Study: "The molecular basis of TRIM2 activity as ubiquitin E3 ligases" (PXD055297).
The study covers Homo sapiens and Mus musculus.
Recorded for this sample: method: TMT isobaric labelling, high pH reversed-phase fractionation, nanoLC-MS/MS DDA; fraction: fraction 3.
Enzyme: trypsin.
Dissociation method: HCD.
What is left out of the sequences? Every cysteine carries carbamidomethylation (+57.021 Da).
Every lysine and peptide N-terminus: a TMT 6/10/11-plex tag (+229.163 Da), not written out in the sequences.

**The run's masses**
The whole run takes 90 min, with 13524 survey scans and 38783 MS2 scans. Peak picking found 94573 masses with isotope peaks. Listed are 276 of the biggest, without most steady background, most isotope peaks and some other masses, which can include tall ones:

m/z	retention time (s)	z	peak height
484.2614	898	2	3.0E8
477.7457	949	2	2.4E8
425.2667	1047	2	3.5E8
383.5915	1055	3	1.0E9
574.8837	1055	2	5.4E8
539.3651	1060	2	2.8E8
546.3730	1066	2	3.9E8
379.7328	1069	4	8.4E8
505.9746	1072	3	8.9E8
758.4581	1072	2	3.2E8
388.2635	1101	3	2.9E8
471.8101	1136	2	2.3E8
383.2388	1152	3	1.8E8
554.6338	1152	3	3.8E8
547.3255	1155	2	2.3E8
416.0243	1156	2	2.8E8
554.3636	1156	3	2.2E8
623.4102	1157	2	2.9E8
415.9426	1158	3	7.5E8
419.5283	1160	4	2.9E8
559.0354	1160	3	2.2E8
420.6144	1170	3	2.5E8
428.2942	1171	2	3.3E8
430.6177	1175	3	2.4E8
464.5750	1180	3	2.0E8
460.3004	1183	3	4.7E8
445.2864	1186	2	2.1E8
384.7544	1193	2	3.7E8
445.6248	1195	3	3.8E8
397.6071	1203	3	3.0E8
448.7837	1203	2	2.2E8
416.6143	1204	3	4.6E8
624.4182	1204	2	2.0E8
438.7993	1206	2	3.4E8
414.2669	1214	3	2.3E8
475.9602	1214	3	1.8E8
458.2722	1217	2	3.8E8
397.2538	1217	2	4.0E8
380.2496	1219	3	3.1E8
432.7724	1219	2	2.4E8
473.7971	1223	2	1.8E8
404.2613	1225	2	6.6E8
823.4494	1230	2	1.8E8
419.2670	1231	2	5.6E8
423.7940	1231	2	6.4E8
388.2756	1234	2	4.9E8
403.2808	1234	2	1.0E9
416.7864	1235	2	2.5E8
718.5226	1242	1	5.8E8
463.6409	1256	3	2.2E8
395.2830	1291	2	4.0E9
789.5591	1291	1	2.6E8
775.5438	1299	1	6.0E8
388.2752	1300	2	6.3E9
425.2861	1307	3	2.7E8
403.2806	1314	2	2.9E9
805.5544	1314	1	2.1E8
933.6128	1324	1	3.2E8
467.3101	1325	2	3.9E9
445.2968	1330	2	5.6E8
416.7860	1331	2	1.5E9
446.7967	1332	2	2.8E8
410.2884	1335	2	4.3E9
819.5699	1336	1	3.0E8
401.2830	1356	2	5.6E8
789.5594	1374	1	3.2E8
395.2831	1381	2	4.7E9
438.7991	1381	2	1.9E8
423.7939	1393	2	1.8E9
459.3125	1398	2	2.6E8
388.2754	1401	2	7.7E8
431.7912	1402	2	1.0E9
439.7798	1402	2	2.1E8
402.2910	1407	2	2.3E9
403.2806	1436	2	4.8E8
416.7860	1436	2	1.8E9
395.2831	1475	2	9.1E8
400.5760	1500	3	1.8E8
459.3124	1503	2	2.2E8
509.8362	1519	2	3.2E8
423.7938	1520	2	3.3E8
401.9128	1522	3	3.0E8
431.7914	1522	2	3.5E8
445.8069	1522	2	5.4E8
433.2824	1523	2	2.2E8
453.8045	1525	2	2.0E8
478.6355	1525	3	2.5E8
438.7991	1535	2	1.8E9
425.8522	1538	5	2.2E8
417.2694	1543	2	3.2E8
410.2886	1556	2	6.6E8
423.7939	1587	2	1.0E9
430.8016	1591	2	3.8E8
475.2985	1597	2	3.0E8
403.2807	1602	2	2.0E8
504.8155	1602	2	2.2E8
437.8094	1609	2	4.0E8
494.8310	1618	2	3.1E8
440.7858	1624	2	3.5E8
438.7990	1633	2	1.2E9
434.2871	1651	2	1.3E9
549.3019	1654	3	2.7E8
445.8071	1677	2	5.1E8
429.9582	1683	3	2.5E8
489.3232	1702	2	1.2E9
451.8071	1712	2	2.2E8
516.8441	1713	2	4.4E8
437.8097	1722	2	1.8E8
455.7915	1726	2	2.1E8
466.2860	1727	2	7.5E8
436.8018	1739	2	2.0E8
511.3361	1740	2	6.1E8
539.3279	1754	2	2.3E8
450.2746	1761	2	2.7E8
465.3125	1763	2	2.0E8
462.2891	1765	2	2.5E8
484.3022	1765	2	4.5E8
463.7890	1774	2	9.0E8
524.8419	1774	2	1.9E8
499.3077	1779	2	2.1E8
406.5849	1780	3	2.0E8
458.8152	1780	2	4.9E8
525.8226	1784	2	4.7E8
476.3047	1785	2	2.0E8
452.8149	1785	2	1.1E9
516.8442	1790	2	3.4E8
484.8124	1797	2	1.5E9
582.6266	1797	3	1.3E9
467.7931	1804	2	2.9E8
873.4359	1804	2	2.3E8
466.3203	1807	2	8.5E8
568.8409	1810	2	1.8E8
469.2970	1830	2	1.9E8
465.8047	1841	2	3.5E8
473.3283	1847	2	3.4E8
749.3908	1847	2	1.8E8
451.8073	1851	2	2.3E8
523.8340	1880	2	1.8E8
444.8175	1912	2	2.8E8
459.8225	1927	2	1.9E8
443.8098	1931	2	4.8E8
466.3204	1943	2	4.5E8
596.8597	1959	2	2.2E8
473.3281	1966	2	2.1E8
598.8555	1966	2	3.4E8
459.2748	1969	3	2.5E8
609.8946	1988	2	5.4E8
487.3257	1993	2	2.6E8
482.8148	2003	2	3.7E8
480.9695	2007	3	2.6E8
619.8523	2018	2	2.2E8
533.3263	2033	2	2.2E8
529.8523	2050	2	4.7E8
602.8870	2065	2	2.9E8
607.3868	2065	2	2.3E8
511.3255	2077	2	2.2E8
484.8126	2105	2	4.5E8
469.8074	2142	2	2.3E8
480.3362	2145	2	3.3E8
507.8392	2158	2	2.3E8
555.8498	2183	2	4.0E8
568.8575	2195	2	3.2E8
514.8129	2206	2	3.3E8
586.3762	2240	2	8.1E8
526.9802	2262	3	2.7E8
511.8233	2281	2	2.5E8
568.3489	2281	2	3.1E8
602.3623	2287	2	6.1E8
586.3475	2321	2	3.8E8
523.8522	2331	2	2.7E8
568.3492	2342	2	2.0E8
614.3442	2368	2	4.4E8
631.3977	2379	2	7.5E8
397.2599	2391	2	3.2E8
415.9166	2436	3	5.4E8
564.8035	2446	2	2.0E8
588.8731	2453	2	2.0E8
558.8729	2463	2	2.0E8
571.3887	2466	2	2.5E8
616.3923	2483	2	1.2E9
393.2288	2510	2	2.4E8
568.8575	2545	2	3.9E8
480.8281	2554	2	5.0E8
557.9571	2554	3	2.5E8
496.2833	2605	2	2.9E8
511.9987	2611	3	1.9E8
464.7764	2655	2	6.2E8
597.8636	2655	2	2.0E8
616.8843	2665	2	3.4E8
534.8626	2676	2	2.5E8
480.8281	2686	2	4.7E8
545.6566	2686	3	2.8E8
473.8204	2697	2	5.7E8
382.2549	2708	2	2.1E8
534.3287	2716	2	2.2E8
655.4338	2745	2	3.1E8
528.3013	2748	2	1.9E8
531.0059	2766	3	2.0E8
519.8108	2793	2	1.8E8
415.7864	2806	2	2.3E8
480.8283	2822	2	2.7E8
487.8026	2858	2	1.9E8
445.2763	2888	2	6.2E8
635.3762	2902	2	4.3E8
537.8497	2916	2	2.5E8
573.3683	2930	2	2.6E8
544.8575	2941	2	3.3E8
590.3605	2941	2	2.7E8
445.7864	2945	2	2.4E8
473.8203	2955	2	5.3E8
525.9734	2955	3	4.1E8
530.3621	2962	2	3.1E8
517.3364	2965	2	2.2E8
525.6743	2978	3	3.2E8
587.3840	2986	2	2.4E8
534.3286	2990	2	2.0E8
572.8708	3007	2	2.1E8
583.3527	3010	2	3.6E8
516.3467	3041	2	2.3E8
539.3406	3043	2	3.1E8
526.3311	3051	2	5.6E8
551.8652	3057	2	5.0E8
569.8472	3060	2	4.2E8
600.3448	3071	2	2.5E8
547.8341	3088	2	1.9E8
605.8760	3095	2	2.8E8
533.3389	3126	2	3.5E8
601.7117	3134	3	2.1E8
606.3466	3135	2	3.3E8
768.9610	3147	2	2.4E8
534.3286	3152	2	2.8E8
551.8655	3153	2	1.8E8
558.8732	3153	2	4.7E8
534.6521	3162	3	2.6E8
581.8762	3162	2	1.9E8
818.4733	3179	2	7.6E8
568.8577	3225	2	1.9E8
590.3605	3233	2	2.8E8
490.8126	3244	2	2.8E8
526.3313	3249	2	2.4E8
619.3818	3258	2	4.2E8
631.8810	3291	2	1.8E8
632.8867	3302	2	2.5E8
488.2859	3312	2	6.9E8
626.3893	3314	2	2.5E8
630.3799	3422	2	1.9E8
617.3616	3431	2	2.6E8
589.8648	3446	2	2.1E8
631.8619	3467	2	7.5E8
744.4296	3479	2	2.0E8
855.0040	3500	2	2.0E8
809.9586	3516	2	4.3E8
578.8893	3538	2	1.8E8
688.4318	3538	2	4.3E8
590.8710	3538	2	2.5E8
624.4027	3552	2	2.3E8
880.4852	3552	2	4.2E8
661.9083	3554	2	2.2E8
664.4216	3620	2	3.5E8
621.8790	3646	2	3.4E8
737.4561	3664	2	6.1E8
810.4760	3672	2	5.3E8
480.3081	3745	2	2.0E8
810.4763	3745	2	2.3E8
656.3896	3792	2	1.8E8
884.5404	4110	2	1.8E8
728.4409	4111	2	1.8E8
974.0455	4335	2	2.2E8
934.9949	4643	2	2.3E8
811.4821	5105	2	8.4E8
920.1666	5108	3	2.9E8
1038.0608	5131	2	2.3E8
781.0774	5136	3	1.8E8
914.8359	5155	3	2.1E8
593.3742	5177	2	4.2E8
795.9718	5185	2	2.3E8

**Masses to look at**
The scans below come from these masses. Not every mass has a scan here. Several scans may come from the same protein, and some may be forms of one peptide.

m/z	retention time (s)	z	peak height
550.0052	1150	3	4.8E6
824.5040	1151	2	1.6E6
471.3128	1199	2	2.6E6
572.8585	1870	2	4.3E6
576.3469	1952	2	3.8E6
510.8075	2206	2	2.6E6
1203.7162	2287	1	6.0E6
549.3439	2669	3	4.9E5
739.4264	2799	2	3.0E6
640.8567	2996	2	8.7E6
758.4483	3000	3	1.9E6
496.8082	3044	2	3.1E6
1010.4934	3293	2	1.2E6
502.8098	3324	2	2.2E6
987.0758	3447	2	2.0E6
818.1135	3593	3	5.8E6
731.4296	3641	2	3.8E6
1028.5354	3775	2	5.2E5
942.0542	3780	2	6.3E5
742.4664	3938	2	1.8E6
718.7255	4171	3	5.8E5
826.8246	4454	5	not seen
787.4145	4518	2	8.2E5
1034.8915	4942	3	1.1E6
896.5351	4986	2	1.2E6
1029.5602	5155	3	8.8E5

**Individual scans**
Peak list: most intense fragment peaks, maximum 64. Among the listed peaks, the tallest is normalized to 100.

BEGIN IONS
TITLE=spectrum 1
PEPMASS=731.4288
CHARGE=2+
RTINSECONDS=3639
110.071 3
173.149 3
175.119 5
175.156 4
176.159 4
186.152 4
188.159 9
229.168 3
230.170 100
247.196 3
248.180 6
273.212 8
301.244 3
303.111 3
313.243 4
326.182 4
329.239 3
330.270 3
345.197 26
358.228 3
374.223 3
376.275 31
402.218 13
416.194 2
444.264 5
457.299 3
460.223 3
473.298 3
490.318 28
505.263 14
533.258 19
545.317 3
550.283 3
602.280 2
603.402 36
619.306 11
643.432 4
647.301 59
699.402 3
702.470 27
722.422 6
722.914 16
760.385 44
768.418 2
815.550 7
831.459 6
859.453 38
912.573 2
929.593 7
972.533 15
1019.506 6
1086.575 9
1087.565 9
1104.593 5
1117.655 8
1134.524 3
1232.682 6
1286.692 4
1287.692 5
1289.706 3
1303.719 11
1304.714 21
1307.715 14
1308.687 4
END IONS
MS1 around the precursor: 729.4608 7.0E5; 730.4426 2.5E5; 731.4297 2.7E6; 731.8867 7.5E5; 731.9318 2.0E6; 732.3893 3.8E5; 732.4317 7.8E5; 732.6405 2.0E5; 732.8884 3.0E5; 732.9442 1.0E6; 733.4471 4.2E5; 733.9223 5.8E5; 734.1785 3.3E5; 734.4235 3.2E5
Matched peaks: y1 +K 376.275, y2 +N 490.318, y3 +L 603.402, y4 +V 702.470, y5 +I 815.550, y6 +N 929.593, y8 +GM 1117.655, b1 +D 345.197, b2 +G 402.218, b3 +M 533.258, b4 +N 647.301, b5 +I 760.385, b6 +V 859.453, b7 +L 972.533, b8 +N 1086.575, y6-NH3 912.573, a2 374.223, a3 505.263, a4 619.306, a6 831.459, parent-H2O 2+ 722.422, parent-NH3 2+ 722.914, int(GMN) 303.111, int(GMNI) 416.194, intact tag 230.170
Sequences that fit:
- DGMNIVLNK (firm)
From: Integrator complex subunit 3 (Ints3, Q7TPD0)

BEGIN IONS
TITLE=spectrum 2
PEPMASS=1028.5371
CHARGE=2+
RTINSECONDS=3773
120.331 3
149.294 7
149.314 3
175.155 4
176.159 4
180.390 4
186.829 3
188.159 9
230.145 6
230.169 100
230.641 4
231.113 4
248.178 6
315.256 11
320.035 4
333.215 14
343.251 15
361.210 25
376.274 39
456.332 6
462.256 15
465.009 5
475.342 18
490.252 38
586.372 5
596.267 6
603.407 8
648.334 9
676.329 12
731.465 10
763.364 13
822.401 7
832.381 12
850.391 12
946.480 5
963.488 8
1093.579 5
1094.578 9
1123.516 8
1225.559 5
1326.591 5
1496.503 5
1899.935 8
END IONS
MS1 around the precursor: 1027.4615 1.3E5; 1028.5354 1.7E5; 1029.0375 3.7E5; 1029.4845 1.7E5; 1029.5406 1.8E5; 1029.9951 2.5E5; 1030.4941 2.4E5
Matched peaks: y1 +K 376.274, y2 +V 475.342, y3 +Q 603.407, y4 +Q 731.465, y7 +CTT 1093.579, b1 +M 361.210, b2 +E 490.252, b3 +W 676.329, b4 +S 763.364, b5 +S 850.391, b6 +I 963.488, b7 +C 1123.516, y3-NH3 586.372, b5-H2O 832.381, a1 333.215, a2 462.256, a3 648.334, a5 822.401, intact tag 230.169
Sequences that fit:
- MEWSSICTTQQVK (firm)
From: General transcription factor 3C polypeptide 4 (Gtf3c4, Q8BMQ2)

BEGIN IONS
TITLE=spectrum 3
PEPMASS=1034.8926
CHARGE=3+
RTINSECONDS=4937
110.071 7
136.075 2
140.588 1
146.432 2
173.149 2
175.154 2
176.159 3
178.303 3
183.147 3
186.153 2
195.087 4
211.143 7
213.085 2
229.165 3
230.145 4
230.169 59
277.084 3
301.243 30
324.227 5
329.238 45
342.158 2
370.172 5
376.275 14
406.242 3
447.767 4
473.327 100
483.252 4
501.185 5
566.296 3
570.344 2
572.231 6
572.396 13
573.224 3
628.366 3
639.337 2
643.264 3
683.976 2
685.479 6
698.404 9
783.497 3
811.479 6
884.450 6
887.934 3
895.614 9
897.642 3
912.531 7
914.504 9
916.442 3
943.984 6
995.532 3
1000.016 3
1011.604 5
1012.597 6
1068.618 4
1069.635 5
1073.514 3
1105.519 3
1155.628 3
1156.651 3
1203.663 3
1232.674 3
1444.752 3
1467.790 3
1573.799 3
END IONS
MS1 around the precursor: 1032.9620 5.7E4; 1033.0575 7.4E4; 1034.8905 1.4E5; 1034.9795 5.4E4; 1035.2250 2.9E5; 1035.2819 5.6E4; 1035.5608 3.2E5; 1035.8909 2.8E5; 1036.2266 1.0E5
Matched peaks: y1 +K 376.275, y2 +P 473.327, y3 +V 572.396, y4 +L 685.479, y6 +PI 895.614, b1 +V 329.238, b4 +PGS 570.344, b5 +Q 698.404, b6 +L 811.479, b7 +T 912.531, b8 +V 1011.604, b9 +G 1068.618, a1 301.243, int(PI-CO) 183.147, int(HG) 195.087, int(PI) 211.143, int(M[Oxidation]E) 277.084, int(PIL) 324.227, int(HGF) 342.158, int(PGSQ) 370.172, int(PGSQL) 483.252, imm H 110.071, imm Y 136.075, intact tag 230.169
Sequences that fit:
- VPGSQLTVGYM[Oxidation]EEHGFTEPILVPK (firm)
From: Lysine-specific demethylase PHF2 (Phf2, Q9WTU0)

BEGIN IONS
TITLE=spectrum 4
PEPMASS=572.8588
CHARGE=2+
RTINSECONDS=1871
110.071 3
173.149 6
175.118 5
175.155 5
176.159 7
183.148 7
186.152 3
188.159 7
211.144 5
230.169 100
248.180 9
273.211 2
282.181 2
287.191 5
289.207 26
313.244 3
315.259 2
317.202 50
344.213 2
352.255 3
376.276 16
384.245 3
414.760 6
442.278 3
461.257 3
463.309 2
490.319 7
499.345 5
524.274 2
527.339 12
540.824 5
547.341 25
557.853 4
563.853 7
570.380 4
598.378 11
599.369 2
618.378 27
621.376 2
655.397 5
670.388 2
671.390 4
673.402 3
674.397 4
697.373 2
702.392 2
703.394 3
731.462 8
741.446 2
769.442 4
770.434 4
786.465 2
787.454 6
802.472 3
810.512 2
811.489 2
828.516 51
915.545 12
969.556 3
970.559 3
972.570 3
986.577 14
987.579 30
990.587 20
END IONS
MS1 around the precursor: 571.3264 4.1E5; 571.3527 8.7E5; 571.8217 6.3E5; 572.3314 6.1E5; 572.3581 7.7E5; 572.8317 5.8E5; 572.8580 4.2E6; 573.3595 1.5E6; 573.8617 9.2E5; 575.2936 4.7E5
Matched peaks: y1 +K 376.276, y2 +N 490.319, y3 +G 547.341, y4 +A 618.378, y5 +L 731.462, y6 +P 828.516, y6 2+ 414.760, b1 +S 317.202, b3 +PL 527.339, b4 +A 598.378, b5 +G 655.397, b6 +N 769.442, y6-NH3 811.489, a1 289.207, a3 499.345, a4 570.380, a6 741.446, parent-H2O 2+ 563.853, int(PL-CO) 183.148, int(PL) 211.144, int(PLA) 282.181, intact tag 230.169
Sequences that fit:
- SPLAGNK (firm)
From: Lysine-specific demethylase PHF2 (Phf2, Q9WTU0)

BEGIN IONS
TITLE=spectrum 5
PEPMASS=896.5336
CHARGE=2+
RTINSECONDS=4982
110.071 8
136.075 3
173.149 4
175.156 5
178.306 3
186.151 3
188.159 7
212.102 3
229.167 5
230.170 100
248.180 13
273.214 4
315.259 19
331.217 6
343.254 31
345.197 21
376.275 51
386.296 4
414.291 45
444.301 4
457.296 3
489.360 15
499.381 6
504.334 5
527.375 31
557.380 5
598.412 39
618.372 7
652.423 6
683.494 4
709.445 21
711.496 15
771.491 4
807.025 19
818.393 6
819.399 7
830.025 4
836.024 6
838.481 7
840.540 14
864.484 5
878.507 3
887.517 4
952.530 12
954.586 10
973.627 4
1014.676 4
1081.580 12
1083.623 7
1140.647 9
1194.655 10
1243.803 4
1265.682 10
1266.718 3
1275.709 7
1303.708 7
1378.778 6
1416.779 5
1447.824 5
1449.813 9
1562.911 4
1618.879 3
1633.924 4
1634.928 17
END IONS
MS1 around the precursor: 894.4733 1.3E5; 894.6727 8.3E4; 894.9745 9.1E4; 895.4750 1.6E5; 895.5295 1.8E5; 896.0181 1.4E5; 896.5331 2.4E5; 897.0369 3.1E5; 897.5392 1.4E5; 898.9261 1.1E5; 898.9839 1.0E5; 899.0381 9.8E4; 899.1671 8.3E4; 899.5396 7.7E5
Matched peaks: y1 +K 376.275, y2 +I 489.360, y3 +Y 652.423, y4 +G 709.445, y5 +E 838.481, y6 +N 952.530, y7 +E 1081.580, y8 +L 1194.655, y9 +A 1265.682, y10 +L 1378.778, y11 +A 1449.813, b1 +L 343.254, b2 +A 414.291, b3 +L 527.375, b4 +A 598.412, b5 +L 711.496, b6 +E 840.540, b7 +N 954.586, b8 +E 1083.623, b9 +G 1140.647, b10 +Y 1303.708, a1 315.259, a2 386.296, a3 499.381, a10 1275.709, imm Y 136.075, intact tag 230.170
Sequences that fit:
- LALALENEGYIK (firm)
From: Serine/threonine-protein phosphatase 4 regulatory subunit 3A (Ppp4r3a, Q6P2K6) (or a close relative)

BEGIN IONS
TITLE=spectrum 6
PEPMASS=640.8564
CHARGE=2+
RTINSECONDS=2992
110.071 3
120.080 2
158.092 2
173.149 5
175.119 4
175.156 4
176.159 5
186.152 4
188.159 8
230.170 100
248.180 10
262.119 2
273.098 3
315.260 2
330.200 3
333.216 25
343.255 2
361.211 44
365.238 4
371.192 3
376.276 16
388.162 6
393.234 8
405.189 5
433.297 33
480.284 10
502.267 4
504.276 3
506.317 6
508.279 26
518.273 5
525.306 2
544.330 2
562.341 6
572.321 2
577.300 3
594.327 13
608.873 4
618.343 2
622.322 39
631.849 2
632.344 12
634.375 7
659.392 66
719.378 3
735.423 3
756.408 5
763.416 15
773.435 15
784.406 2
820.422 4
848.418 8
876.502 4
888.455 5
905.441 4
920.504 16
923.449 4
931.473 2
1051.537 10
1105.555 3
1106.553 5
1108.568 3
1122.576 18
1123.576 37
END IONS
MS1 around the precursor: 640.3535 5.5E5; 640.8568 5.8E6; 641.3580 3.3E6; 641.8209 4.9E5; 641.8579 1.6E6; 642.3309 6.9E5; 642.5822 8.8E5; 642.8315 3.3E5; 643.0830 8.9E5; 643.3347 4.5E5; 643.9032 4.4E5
Matched peaks: y1 +K 376.276, y2 +G 433.297, y3 +E 562.341, y4 +P 659.392, y4 2+ 330.200, y5 +N 773.435, y6 +F 920.504, b1 +M 361.211, b2 +F 508.279, b3 +N 622.322, b4 +P 719.378, b5 +E 848.418, b6 +G 905.441, y3-H2O 544.330, y5-NH3 756.408, a1 333.216, a2 480.284, a3 594.327, a5 820.422, parent-H2O 2+ 631.849, parent-NH3 2+ 632.344, int(FN) 262.119, imm F 120.080, intact tag 230.170
Sequences that fit:
- MFNPEGK (firm)
From: General transcription factor 3C polypeptide 4 (Gtf3c4, Q8BMQ2)

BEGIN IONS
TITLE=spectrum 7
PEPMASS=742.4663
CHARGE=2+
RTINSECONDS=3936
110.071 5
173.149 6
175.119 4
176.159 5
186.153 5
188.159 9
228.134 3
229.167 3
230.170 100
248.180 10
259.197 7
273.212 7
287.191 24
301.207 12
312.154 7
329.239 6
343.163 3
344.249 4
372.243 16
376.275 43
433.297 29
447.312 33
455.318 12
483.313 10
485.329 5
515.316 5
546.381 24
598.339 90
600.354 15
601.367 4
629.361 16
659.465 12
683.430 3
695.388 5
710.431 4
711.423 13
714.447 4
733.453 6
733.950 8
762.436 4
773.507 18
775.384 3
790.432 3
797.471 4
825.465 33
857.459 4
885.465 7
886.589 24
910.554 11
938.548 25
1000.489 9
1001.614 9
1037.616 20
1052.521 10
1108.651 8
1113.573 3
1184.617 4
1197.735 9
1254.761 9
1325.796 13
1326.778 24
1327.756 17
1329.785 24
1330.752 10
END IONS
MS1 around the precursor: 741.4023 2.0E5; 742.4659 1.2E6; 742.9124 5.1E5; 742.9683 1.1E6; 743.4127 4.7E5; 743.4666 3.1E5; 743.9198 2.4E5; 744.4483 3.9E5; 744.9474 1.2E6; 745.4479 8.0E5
Matched peaks: y1 +K 376.275, y2 +A 447.312, y3 +V 546.381, y4 +I 659.465, y5 +N 773.507, y6 +I 886.589, y7 +D 1001.614, y9 +PV 1197.735, b1 +G 287.191, b3 +PV 483.313, b4 +D 598.339, b5 +I 711.423, b6 +N 825.465, b7 +I 938.548, b8 +V 1037.616, b9 +A 1108.651, a1 259.197, a3 455.318, a5 683.430, a6 797.471, a7 910.554, parent-H2O 2+ 733.453, parent-NH3 2+ 733.950, int(IN) 228.134, int(PVD) 312.154, int(DIN) 343.163, intact tag 230.170
Sequences that fit:
- GPVDINIVAK (firm)
From: Slit homolog 3 protein (Slit3, Q9WVB4)

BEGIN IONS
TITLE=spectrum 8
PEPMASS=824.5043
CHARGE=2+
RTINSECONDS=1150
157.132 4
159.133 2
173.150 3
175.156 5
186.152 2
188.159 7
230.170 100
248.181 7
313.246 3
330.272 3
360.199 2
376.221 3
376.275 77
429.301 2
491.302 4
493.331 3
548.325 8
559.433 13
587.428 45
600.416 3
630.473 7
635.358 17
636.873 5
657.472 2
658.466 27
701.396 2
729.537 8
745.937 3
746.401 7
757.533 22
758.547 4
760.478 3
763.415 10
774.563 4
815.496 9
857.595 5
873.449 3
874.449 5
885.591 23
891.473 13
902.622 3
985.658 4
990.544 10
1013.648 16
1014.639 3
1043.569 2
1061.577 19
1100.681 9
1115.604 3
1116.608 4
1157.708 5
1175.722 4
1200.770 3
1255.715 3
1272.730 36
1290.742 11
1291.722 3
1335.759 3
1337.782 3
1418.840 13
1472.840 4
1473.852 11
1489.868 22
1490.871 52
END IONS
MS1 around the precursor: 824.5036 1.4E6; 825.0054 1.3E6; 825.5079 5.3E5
Matched peaks: y1 +K 376.275, y2 +D 491.302, y3 +G 548.325, y4 +S 635.358, y5 +Q 763.415, y6 +Q 891.473, y7 +V 990.544, y8 +A 1061.577, b1 +K 587.428, b2 +A 658.466, b3 +V 757.533, b4 +Q 885.591, b5 +Q 1013.648, b6 +S 1100.681, b7 +G 1157.708, b8 +D 1272.730, b8 2+ 636.873, y6-NH3 874.449, y8-H2O 1043.569, b8-NH3 1255.715, a1 559.433, a2 630.473, a3 729.537, a4 857.595, a5 985.658, parent-H2O 2+ 815.496, intact tag 230.170
Sequences that fit:
- KAVQQSGDK (firm)
From: UPF0729 protein C18orf32 homolog (Q91WE4)

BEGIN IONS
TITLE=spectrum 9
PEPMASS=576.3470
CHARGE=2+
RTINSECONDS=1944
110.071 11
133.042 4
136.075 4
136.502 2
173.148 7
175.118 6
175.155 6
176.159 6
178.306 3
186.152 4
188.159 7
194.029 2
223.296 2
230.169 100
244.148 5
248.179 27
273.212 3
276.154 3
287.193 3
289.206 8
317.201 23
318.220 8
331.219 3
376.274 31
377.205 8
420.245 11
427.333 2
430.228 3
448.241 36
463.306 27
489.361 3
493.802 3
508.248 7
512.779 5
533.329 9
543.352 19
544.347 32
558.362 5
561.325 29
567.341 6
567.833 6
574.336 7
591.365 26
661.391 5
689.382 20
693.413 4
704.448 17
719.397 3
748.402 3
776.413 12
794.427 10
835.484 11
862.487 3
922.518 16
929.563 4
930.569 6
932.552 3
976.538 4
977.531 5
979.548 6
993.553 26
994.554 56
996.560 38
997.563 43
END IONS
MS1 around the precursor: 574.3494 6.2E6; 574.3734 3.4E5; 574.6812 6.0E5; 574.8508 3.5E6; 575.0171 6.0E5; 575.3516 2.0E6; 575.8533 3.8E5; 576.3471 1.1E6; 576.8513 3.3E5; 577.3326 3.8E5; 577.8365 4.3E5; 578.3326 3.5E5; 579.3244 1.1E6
Matched peaks: no ion series assigned
Sequences that fit: unknown

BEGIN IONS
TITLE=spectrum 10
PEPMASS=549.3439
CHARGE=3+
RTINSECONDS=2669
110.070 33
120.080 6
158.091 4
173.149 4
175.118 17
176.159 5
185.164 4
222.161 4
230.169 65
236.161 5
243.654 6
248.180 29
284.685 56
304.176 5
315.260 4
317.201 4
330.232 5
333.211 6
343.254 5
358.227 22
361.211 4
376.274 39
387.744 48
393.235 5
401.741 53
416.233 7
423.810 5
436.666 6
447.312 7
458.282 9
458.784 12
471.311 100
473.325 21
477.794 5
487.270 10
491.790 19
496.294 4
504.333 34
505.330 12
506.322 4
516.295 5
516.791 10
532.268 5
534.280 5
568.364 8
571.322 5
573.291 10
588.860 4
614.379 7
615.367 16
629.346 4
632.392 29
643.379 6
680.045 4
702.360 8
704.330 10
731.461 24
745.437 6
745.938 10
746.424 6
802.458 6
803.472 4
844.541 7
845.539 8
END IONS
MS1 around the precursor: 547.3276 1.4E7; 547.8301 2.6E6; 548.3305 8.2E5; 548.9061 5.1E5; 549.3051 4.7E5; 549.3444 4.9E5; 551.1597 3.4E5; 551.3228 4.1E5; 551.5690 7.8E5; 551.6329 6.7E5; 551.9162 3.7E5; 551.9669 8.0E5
Matched peaks: y1 +K 376.274, y2 +A 447.312, y3 +G 504.333, y4 +Q 632.392, y5 +V 731.461, y6 +L 844.541, b1 +Q 358.227, b2 +L 471.311, b3 +P 568.364, b5 2+ +PH 401.741, b6 2+ +L 458.282, y4-H2O 614.379, y4-NH3 615.367, a1 330.232, imm H 110.070, intact tag 230.169
Sequences that fit:
- QLPPHLVQGAK (firm)
From: Lysine-specific demethylase PHF2 (Phf2, Q9WTU0)

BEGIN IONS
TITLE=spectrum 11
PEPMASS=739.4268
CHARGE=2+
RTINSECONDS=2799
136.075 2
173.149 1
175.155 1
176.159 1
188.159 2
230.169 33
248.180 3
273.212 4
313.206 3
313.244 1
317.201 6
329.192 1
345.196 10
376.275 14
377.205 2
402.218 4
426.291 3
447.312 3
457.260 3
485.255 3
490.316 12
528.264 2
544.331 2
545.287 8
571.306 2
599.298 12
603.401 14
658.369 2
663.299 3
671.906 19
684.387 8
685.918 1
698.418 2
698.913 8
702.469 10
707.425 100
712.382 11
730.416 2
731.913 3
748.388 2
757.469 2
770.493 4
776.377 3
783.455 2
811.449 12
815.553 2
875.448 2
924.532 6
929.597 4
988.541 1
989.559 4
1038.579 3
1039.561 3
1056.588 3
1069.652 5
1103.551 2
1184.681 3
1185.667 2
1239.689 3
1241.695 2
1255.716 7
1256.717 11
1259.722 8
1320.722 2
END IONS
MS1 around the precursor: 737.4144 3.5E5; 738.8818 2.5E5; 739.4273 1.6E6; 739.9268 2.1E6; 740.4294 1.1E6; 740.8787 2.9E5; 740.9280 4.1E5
Against scan 1, the neutral mass is about 16.00 Da heavier. The peaks in common include that scan's b1, b2, y1, y2, y3, y4, y5 and y6. Moved by the same mass: scan 1's b4 to 663.299, b5 to 776.377, b6 to 875.448.
Matched peaks: y1 +K 376.275, y2 +N 490.316, y3 +L 603.401, y4 +V 702.469, y5 +I 815.553, y6 +N 929.597, b1 +D 345.196, b2 +G 402.218, b4 +M[Oxidation]N 663.299, b5 +I 776.377, b6 +V 875.448, y8-CH4SO 1069.652, b3-CH4SO 485.255, b4-CH4SO 599.298, b5-CH4SO 712.382, b6-CH4SO 811.449, b7-CH4SO 924.532, b8-CH4SO 1038.579, a1 317.201, a5 748.388, parent-CH4SO 2+ 707.425, parent-H2O 2+ 730.416, intact tag 230.169
Sequences that fit:
- DGM[Oxidation]NIVLNK (firm)
From: Integrator complex subunit 3 (Ints3, Q7TPD0)

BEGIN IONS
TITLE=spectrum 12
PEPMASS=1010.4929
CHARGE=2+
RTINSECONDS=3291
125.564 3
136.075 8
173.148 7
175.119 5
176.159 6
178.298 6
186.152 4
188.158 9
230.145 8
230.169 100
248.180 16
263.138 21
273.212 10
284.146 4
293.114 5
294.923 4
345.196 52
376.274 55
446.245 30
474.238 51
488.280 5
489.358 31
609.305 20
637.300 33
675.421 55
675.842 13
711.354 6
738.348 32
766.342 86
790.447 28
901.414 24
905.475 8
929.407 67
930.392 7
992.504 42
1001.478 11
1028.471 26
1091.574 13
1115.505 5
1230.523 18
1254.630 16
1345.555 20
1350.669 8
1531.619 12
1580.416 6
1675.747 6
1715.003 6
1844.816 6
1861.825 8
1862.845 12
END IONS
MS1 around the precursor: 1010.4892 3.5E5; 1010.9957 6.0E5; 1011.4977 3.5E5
Matched peaks: y1 +K 376.274, y2 +L 489.358, y4 +GE 675.421, y5 +D 790.447, y6 +D 905.475, y7 +S 992.504, y8 +V 1091.574, y9 +Y 1254.630, b1 +D 345.196, b2 +E 474.238, b3 +Y 637.300, b4 +E 766.342, b5 +Y 929.407, b6 +V 1028.471, b7 +S 1115.505, b8 +D 1230.523, b9 +D 1345.555, b11 +GE 1531.619, a2 446.245, a3 609.305, a4 738.348, a5 901.414, parent-H2O 2+ 1001.478, int(YV) 263.138, int(EY) 293.114, imm Y 136.075, intact tag 230.169
Sequences that fit:
- DEYEYVSDDGELK (firm)
From: Lysine-specific demethylase PHF2 (Phf2, Q9WTU0)

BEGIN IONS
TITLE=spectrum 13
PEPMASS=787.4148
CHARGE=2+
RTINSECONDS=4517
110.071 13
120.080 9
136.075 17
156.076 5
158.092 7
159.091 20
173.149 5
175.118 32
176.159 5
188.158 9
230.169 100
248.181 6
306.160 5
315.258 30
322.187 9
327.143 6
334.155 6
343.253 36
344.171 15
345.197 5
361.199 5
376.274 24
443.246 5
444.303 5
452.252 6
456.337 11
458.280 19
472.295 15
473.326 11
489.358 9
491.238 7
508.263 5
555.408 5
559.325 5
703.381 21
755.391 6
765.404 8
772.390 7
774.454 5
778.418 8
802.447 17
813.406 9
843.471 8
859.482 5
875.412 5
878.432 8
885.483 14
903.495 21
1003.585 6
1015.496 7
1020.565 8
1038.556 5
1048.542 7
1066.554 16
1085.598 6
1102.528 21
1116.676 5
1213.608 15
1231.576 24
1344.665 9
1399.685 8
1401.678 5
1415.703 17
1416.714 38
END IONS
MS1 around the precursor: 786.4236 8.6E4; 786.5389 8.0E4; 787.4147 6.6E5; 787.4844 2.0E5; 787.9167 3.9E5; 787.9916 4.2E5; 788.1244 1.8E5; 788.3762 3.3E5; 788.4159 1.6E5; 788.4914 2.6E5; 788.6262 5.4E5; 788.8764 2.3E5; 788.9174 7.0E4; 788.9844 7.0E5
Matched peaks: y1 +R 175.118, y2 +W 361.199, y3 +F 508.263, y8 1015.496, y9 +S 1102.528, y10 +E 1231.576, b1 +I 343.253, b2 +E 472.295, b3 +S 559.325, b5 +SG 703.381, b6 +V 802.447, b7 +T 903.495, b8 +Y 1066.554, b10 +FW 1399.685, y1-NH3 158.092, y2-NH3 344.171, y3-NH3 491.238, b7-H2O 885.483, b8-H2O 1048.542, a1 315.258, a2 444.303, a6 774.454, a8 1038.556, int(FW-CO) 306.160, int(FW) 334.155, imm F 120.080, imm Y 136.075, imm W 159.091, intact tag 230.169
Sequences that fit:
- IESSGVTYFWR (firm)
From: General transcription factor 3C polypeptide 4 (Gtf3c4, Q8BMQ2)

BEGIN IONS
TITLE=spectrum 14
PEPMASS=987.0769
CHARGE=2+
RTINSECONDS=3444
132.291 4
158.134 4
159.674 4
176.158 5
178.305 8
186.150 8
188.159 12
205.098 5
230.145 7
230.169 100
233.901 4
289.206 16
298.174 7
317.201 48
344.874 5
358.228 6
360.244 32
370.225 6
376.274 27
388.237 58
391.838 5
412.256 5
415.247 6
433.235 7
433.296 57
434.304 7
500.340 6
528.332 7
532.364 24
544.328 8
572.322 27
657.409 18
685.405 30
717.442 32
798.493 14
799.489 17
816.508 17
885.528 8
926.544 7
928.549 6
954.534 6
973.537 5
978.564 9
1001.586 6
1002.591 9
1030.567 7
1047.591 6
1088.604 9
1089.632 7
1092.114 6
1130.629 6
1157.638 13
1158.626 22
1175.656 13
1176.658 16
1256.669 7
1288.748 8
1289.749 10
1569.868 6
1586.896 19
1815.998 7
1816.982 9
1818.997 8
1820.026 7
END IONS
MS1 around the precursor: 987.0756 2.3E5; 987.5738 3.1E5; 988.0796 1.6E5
Matched peaks: y1 +K 376.274, y2 +G 433.296, y3 +V 532.364, y5 +GQ 717.442, y6 +V 816.508, y8 +GQ 1001.586, y10 +SS 1175.656, y11 +L 1288.748, b1 +S 317.201, b2 +A 388.237, b4 +PS 572.322, b5 +I 685.405, b6 +L 798.493, b7 +S 885.528, b10 +SGQ 1157.638, y6-NH3 799.489, y10-NH3 1158.626, b2-H2O 370.225, b8-H2O 954.534, a1 289.206, a2 360.244, a4 544.328, a5 657.409, parent-NH3 2+ 978.564, int(PSI) 298.174, intact tag 230.169, y10 isotope 1176.658, y11 isotope 1289.749
Sequences that fit:
- SAPSILSSGQVGQVGK (firm)
From: 40S small subunit processome assembly factor 1 (Fsaf1, Q8CIL4)

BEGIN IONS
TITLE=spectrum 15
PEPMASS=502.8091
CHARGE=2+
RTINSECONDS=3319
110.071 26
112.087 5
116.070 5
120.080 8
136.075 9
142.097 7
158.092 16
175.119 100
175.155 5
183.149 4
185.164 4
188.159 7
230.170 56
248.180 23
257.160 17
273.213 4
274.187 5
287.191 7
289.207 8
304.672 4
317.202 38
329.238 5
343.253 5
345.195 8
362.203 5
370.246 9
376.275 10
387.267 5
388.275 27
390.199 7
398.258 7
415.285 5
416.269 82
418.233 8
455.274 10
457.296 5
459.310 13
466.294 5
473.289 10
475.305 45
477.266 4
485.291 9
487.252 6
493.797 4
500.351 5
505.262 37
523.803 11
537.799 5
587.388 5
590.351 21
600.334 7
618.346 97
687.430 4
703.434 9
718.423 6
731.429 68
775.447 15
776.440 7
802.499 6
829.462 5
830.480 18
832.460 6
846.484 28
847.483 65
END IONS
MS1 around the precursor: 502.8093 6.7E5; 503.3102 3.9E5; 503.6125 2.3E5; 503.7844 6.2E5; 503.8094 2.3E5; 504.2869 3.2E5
Matched peaks: y1 +R 175.119, y2 +V 274.187, y3 +L 387.267, y4 +L 500.351, y5 +S 587.388, y6 +M 718.423, b1 +G 287.191, b2 +M 418.233, b3 +S 505.262, b4 +L 618.346, b5 +L 731.429, y1-NH3 158.092, y2-NH3 257.160, y3-NH3 370.246, b3-H2O 487.252, b4-H2O 600.334, a3 477.266, a4 590.351, a5 703.434, parent-H2O 2+ 493.797, imm R-NH3 112.087, intact tag 230.170
Sequences that fit:
- GMSLLVR (firm)
From: Serine/threonine-protein phosphatase 4 regulatory subunit 3A (Ppp4r3a, Q6P2K6) (or a close relative)

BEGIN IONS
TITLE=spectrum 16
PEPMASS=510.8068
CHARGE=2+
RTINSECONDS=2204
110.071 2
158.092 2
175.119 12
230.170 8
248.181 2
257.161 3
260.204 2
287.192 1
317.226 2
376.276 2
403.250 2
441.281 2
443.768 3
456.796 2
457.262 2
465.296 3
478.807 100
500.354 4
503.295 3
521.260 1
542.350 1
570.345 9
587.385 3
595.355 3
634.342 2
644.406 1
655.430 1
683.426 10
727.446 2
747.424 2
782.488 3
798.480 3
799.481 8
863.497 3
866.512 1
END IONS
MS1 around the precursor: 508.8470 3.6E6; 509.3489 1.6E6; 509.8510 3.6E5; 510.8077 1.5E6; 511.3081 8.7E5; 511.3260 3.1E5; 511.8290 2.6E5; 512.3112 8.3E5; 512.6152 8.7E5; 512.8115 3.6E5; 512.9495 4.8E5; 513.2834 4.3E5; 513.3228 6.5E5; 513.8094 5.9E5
Relative to scan 15, this peptide measures about 16.00 Da heavier. Recurring here: scan 15's b1, y1, y4 and y5. Moved by the same mass: that scan's b3 to 521.260, b4 to 634.342, b5 to 747.424.
Matched peaks: y1 +R 175.119, y4 +LLV 500.354, y5 +S 587.385, b1 +G 287.192, b3 +M[Oxidation]S 521.260, b4 +L 634.342, b5 +L 747.424, y1-NH3 158.092, y2-NH3 257.161, b3-CH4SO 457.262, b4-CH4SO 570.345, b5-CH4SO 683.426, parent-CH4SO 2+ 478.807, intact tag 230.170
Sequences that fit:
- GM[Oxidation]SLLVR (good)
From: Serine/threonine-protein phosphatase 4 regulatory subunit 3A (Ppp4r3a, Q6P2K6) (or a close relative)

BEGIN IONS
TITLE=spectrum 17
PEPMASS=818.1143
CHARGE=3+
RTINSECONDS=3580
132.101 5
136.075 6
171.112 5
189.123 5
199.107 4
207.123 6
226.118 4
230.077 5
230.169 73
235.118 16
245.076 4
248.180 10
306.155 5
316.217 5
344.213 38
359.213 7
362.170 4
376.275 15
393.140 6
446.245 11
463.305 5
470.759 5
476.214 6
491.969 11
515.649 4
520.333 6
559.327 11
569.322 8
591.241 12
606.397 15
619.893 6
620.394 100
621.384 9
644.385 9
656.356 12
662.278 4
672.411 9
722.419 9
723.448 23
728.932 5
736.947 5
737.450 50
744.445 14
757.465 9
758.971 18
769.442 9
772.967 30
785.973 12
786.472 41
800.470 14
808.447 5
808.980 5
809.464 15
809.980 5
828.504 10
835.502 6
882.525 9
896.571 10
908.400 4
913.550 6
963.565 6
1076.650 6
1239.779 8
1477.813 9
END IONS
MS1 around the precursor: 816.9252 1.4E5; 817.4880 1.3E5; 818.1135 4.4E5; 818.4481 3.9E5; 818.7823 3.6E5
Matched peaks: y1 +L 132.101, y2 +G 189.123, y8 908.400, b1 +N 344.213, b3 +PQ 569.322, b4 +S 656.356, b5 +I 769.442, b6 +L 882.525, b7 +K 1239.779, b7 2+ 620.394, b9 2+ +PH 737.450, b10 2+ +A 772.967, y2-H2O 171.112, b9-NH3 2+ 728.932, a1 316.217, int(PHA) 306.155, int(PTY) 362.170, int(YND) 393.140, int(PTYN) 476.214, int(PTYND) 591.241, int(PQSILK) 896.571, imm Y 136.075, intact tag 230.169
Sequences that fit:
- NPQSILKPHAPTYNDEGL (firm)
From: Ubiquinol-cytochrome c reductase complex assembly factor 1 (Uqcc1, Q9CWU6)

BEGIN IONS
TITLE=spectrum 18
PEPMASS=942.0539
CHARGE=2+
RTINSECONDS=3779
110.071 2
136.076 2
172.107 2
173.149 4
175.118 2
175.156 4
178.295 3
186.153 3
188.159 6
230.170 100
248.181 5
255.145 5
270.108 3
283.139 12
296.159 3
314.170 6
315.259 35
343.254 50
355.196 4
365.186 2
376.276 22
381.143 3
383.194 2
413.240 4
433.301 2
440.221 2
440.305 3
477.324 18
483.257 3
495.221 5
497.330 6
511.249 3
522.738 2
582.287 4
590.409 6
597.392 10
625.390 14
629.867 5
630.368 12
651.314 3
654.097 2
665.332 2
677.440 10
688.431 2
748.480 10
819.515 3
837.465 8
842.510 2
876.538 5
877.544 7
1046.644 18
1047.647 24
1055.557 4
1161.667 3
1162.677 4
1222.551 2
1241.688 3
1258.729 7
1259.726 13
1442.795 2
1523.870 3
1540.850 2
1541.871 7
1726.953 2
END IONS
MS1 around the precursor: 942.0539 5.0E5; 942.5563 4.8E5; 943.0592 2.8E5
Matched peaks: y1 +K 376.276, y2 +T 477.324, y3 +I 590.409, y4 +S 677.440, y5 +A 748.480, y6 +A 819.515, y7 +G 876.538, y9 +GL 1046.644, y10 +N[Deamidated] 1161.667, y11 +P 1258.729, y11 2+ 629.867, y14 +PGQ 1540.850, b1 +L 343.254, b2 +P 440.305, b3 +G 497.330, b4 +Q 625.390, b6 +PN[Deamidated] 837.465, y11-NH3 1241.688, a1 315.259, a4 597.392, int(PN[Deamidated]G) 270.108, int(PGQ) 283.139, int(PN[Deamidated]GL) 383.194, int(PGQPN[Deamidated]) 495.221, int(PN[Deamidated]GLGA) 511.249, intact tag 230.170, y10 isotope 1162.677
Sequences that fit:
- LPGQPN[Deamidated]GLGAASITK (firm)
From: F-box/LRR-repeat protein 16 (Fbxl16, A2RT62)

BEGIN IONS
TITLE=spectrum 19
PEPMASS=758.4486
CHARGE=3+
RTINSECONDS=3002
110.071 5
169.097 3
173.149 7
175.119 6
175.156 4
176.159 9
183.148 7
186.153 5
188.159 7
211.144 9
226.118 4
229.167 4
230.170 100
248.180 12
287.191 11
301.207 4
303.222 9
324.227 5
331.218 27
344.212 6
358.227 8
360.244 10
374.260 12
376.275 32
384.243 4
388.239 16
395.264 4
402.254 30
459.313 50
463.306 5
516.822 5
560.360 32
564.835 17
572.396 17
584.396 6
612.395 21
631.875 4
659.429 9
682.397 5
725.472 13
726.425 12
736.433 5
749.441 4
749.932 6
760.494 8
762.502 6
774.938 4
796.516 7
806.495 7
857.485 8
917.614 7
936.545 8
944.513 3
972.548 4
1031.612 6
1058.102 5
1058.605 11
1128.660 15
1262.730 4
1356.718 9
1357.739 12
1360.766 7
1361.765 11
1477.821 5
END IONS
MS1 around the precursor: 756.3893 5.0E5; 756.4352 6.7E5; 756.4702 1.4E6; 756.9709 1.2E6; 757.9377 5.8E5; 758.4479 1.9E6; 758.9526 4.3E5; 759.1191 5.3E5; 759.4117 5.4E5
Matched peaks: y1 +K 376.275, y2 +S 463.306, y3 +P 560.360, y4 +K 917.614, y4 2+ 459.313, y5 2+ +D 516.822, y7 +TE 1262.730, y7 2+ 631.875, y8 2+ +T 682.397, y9 +N 1477.821, y10 2+ +A 774.938, y13 2+ +PLL 936.545, b1 +T 331.218, b2 +A 402.254, b4 +PL 612.395, b5 +L 725.472, b6 +A 796.516, b11 1356.718, b12 2+ +K 857.485, b2-H2O 384.243, a1 303.222, a2 374.260, a4 584.396, int(AP) 169.097, int(PL-CO) 183.148, int(PL) 211.144, int(PLL) 324.227, int(APLL) 395.264, intact tag 230.170
Sequences that fit:
- TAPLLANTTEDKPSK (firm)
From: Serine/threonine-protein phosphatase 4 regulatory subunit 3A (Ppp4r3a, Q6P2K6)

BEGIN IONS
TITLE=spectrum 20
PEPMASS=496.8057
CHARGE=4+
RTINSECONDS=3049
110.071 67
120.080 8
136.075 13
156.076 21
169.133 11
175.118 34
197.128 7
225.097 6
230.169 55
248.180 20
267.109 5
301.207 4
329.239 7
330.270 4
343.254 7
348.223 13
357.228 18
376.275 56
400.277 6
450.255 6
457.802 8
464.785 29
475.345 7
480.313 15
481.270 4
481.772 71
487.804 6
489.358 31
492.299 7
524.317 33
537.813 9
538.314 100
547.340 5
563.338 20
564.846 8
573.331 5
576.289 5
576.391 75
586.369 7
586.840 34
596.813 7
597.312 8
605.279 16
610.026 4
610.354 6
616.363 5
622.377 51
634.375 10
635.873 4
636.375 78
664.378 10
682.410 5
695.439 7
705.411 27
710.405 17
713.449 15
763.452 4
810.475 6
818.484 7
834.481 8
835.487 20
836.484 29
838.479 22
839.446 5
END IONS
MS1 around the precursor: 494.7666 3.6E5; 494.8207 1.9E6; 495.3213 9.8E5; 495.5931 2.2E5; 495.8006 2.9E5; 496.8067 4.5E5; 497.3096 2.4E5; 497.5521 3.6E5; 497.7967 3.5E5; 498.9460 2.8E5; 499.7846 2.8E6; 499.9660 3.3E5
Matched peaks: y1 +K 376.275, y2 +I 489.358, y3 +S 576.391, y4 +H 713.449, y4 2+ 357.228, b3 +EMD 605.279, b4 2+ +K 481.772, b5 2+ +L 538.314, b6 2+ +P 586.840, b7 2+ +V 636.375, y4-H2O 695.439, y4-H2O 2+ 348.223, parent-H2O 4+ 492.299, int(PV-CO) 169.133, int(PV) 197.128, int(HS) 225.097, imm H 110.071, intact tag 230.169
Sequences that fit:
- EMDKLPVHSIK (good)
From: General transcription factor 3C polypeptide 4 (Gtf3c4, Q8BMQ2)

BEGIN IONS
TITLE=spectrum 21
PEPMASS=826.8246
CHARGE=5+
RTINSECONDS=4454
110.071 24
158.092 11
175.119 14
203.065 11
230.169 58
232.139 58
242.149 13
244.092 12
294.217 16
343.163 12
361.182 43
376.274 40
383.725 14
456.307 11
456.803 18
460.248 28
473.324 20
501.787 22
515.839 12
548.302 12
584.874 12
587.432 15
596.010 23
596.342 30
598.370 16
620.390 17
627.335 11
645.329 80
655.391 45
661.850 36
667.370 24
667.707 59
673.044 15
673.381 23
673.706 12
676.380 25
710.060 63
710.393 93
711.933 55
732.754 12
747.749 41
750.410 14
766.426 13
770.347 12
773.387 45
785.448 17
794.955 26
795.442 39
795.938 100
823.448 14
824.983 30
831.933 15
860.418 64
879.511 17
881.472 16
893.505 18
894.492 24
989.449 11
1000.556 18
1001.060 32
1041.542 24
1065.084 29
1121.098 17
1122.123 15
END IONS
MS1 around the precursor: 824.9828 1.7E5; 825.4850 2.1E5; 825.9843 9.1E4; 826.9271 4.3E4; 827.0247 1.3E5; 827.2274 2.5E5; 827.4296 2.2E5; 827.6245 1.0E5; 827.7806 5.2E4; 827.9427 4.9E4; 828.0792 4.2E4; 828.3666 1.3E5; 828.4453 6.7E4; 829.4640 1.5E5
Matched peaks: y1 +R 175.119, y2 +G 232.139, y3 +E 361.182, y4 +V 460.248, y6 +GQ 645.329, y7 +Q 773.387, y8 +S 860.418, y9 +E 989.449, b1 +K 587.432, b1 2+ 294.217, b4 2+ +PLN 456.307, b6 2+ +FH 598.370, b7 2+ +N 655.391, b8 2+ +L 711.933, b10 2+ +PE 824.983, b11 2+ +H 893.505, b11 3+ 596.010, b13 2+ +VD 1000.556, b13 3+ 667.370, b14 3+ +Q 710.060, b15 3+ +L 747.749, b16 3+ +L 785.448, y1-NH3 158.092, int(DS) 203.065, int(QL) 242.149, int(DQ) 244.092, imm H 110.071, intact tag 230.169, b11 3+ isotope 596.342, b14 3+ isotope 710.393, b13 2+ isotope 1001.060
Sequences that fit:
- KPLNFHNLPEHVDQLLQVDSEDNESQGQVEGR (firm)
From: E3 ubiquitin-protein ligase RNF123 (Rnf123, Q5XPI3)

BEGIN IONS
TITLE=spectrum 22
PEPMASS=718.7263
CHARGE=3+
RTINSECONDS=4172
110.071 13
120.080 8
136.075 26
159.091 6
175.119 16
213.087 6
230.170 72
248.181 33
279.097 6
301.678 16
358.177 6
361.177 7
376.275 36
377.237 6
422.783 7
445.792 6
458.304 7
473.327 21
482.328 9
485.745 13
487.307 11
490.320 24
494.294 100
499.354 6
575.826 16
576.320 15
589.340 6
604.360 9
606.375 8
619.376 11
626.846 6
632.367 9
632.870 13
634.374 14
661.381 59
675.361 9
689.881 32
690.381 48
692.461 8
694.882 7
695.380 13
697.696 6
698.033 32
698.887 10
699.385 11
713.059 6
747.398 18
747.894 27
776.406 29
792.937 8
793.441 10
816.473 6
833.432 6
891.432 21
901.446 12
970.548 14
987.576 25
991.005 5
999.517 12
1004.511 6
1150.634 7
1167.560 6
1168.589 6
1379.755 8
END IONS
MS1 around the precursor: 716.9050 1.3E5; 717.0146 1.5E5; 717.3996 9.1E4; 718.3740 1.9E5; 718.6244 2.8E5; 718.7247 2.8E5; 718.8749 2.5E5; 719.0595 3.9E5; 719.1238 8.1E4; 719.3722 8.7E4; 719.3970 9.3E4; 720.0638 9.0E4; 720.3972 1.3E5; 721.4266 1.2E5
Matched peaks: y1 +K 376.275, y2 +N 490.320, y3 +N 604.360, y4 +G 661.381, y5 +N[Deamidated] 776.406, y6 +D 891.432, y7 +L 1004.511, b2 +LR 499.354, b6 987.576, b6 2+ 494.294, b7 +Y 1150.634, b7 2+ 575.826, b8 2+ +L 632.367, b9 2+ +D 689.881, b10 2+ +N[Deamidated] 747.398, b2-NH3 482.328, b4-NH3 692.461, b6-NH3 970.548, int(YD) 279.097, imm Y 136.075, intact tag 230.170, b8 2+ isotope 632.870, b9 2+ isotope 690.381, b10 2+ isotope 747.894
Sequences that fit:
- LRPIYDYLDN[Deamidated]GNNK (firm)
From: N-alpha-acetyltransferase 25, NatB auxiliary subunit (Naa25, Q8BWZ3)

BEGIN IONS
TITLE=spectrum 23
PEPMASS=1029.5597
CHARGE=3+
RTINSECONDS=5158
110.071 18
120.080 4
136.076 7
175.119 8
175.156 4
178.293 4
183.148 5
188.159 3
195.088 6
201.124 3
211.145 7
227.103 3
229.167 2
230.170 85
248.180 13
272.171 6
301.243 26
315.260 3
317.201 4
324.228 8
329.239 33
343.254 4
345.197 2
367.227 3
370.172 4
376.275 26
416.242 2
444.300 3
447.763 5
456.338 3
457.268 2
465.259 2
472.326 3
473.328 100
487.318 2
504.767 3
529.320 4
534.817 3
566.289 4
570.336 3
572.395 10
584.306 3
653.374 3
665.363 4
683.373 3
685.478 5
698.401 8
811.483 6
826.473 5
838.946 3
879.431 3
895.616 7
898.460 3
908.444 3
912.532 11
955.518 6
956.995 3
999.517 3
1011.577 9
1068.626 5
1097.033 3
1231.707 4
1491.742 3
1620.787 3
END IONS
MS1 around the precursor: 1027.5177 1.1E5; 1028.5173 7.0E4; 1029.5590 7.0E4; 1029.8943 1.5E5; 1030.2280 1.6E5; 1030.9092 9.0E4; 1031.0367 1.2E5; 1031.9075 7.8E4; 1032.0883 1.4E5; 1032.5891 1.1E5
Relative to scan 3, this peptide measures about 16.00 Da lighter. Recurring here: that scan's b6, b7, b9, y1, y2, y3, y4 and y6.
Matched peaks: y1 +K 376.275, y2 +P 473.328, y3 +V 572.395, y4 +L 685.478, y6 +PI 895.616, b1 +V 329.239, b4 +PGS 570.336, b5 +Q 698.401, b6 +L 811.483, b7 +T 912.532, b9 +VG 1068.626, b12 +YME 1491.742, b13 +E 1620.787, b14 2+ +H 879.431, a1 301.243, int(PI-CO) 183.148, int(HG) 195.088, int(TV) 201.124, int(PI) 211.145, int(EP) 227.103, int(PIL) 324.228, int(PGSQ) 370.172, int(PGSQLT) 584.306, imm H 110.071, imm F 120.080, imm Y 136.076, intact tag 230.170
Sequences that fit:
- VPGSQLTVGYMEEHGFTEPILVPK (firm)
From: Lysine-specific demethylase PHF2 (Phf2, Q9WTU0)

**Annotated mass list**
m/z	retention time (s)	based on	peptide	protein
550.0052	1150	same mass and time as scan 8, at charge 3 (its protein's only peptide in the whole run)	KAVQQSGDK	UPF0729 protein C18orf32 homolog (Q91WE4) (rests on one peptide)
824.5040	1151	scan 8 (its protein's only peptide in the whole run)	KAVQQSGDK	UPF0729 protein C18orf32 homolog (Q91WE4) (rests on one peptide)
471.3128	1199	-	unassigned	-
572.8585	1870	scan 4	SPLAGNK	Phf2
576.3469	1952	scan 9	unassigned	-
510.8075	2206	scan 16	GM[Oxidation]SLLVR	Ppp4r3a (or a close relative)
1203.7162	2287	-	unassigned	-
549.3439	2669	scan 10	QLPPHLVQGAK	Phf2
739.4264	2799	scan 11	DGM[Oxidation]NIVLNK	Ints3
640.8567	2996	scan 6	MFNPEGK	Gtf3c4
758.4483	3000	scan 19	TAPLLANTTEDKPSK	Ppp4r3a
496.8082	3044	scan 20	EMDKLPVHSIK	Gtf3c4
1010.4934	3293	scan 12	DEYEYVSDDGELK	Phf2
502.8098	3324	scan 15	GMSLLVR	Ppp4r3a (or a close relative)
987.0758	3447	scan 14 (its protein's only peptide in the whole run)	SAPSILSSGQVGQVGK	Fsaf1 (rests on one peptide)
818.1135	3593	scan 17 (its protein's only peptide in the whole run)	NPQSILKPHAPTYNDEGL	Uqcc1 (rests on one peptide)
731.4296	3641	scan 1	DGMNIVLNK	Ints3
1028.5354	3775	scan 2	MEWSSICTTQQVK	Gtf3c4
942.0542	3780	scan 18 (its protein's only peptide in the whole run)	LPGQPN[Deamidated]GLGAASITK	Fbxl16 (rests on one peptide)
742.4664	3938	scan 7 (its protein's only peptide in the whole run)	GPVDINIVAK	Slit3 (rests on one peptide)
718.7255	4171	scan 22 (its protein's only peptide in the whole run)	LRPIYDYLDN[Deamidated]GNNK	Naa25 (rests on one peptide)
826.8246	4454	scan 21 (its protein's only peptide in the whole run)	KPLNFHNLPEHVDQLLQVDSEDNESQGQVEGR	Rnf123 (rests on one peptide)
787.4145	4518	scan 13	IESSGVTYFWR	Gtf3c4
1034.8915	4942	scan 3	VPGSQLTVGYM[Oxidation]EEHGFTEPILVPK	Phf2
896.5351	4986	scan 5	LALALENEGYIK	Ppp4r3a (or a close relative)
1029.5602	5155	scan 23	VPGSQLTVGYMEEHGFTEPILVPK	Phf2

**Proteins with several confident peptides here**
- Scans 2, 6, 13 and 20: 4 peptides of General transcription factor 3C polypeptide 4 (Gtf3c4, Q8BMQ2). These scans cover residues 146-152, 247-259, 361-371 and 561-571 of its 817 residues.
- Scans 3, 4, 10, 12 and 23: 4 peptides of Lysine-specific demethylase PHF2 (Phf2, Q9WTU0). These scans cover residues 108-131, 390-400, 622-628 and 671-683 of its 1096 residues.
- Scans 5, 15, 16 and 19: 3 peptides of Serine/threonine-protein phosphatase 4 regulatory subunit 3A (Ppp4r3a, Q6P2K6). These scans cover residues 37-43, 160-171 and 473-487 of its 820 residues. 2 of the peptides could also come from a close relative.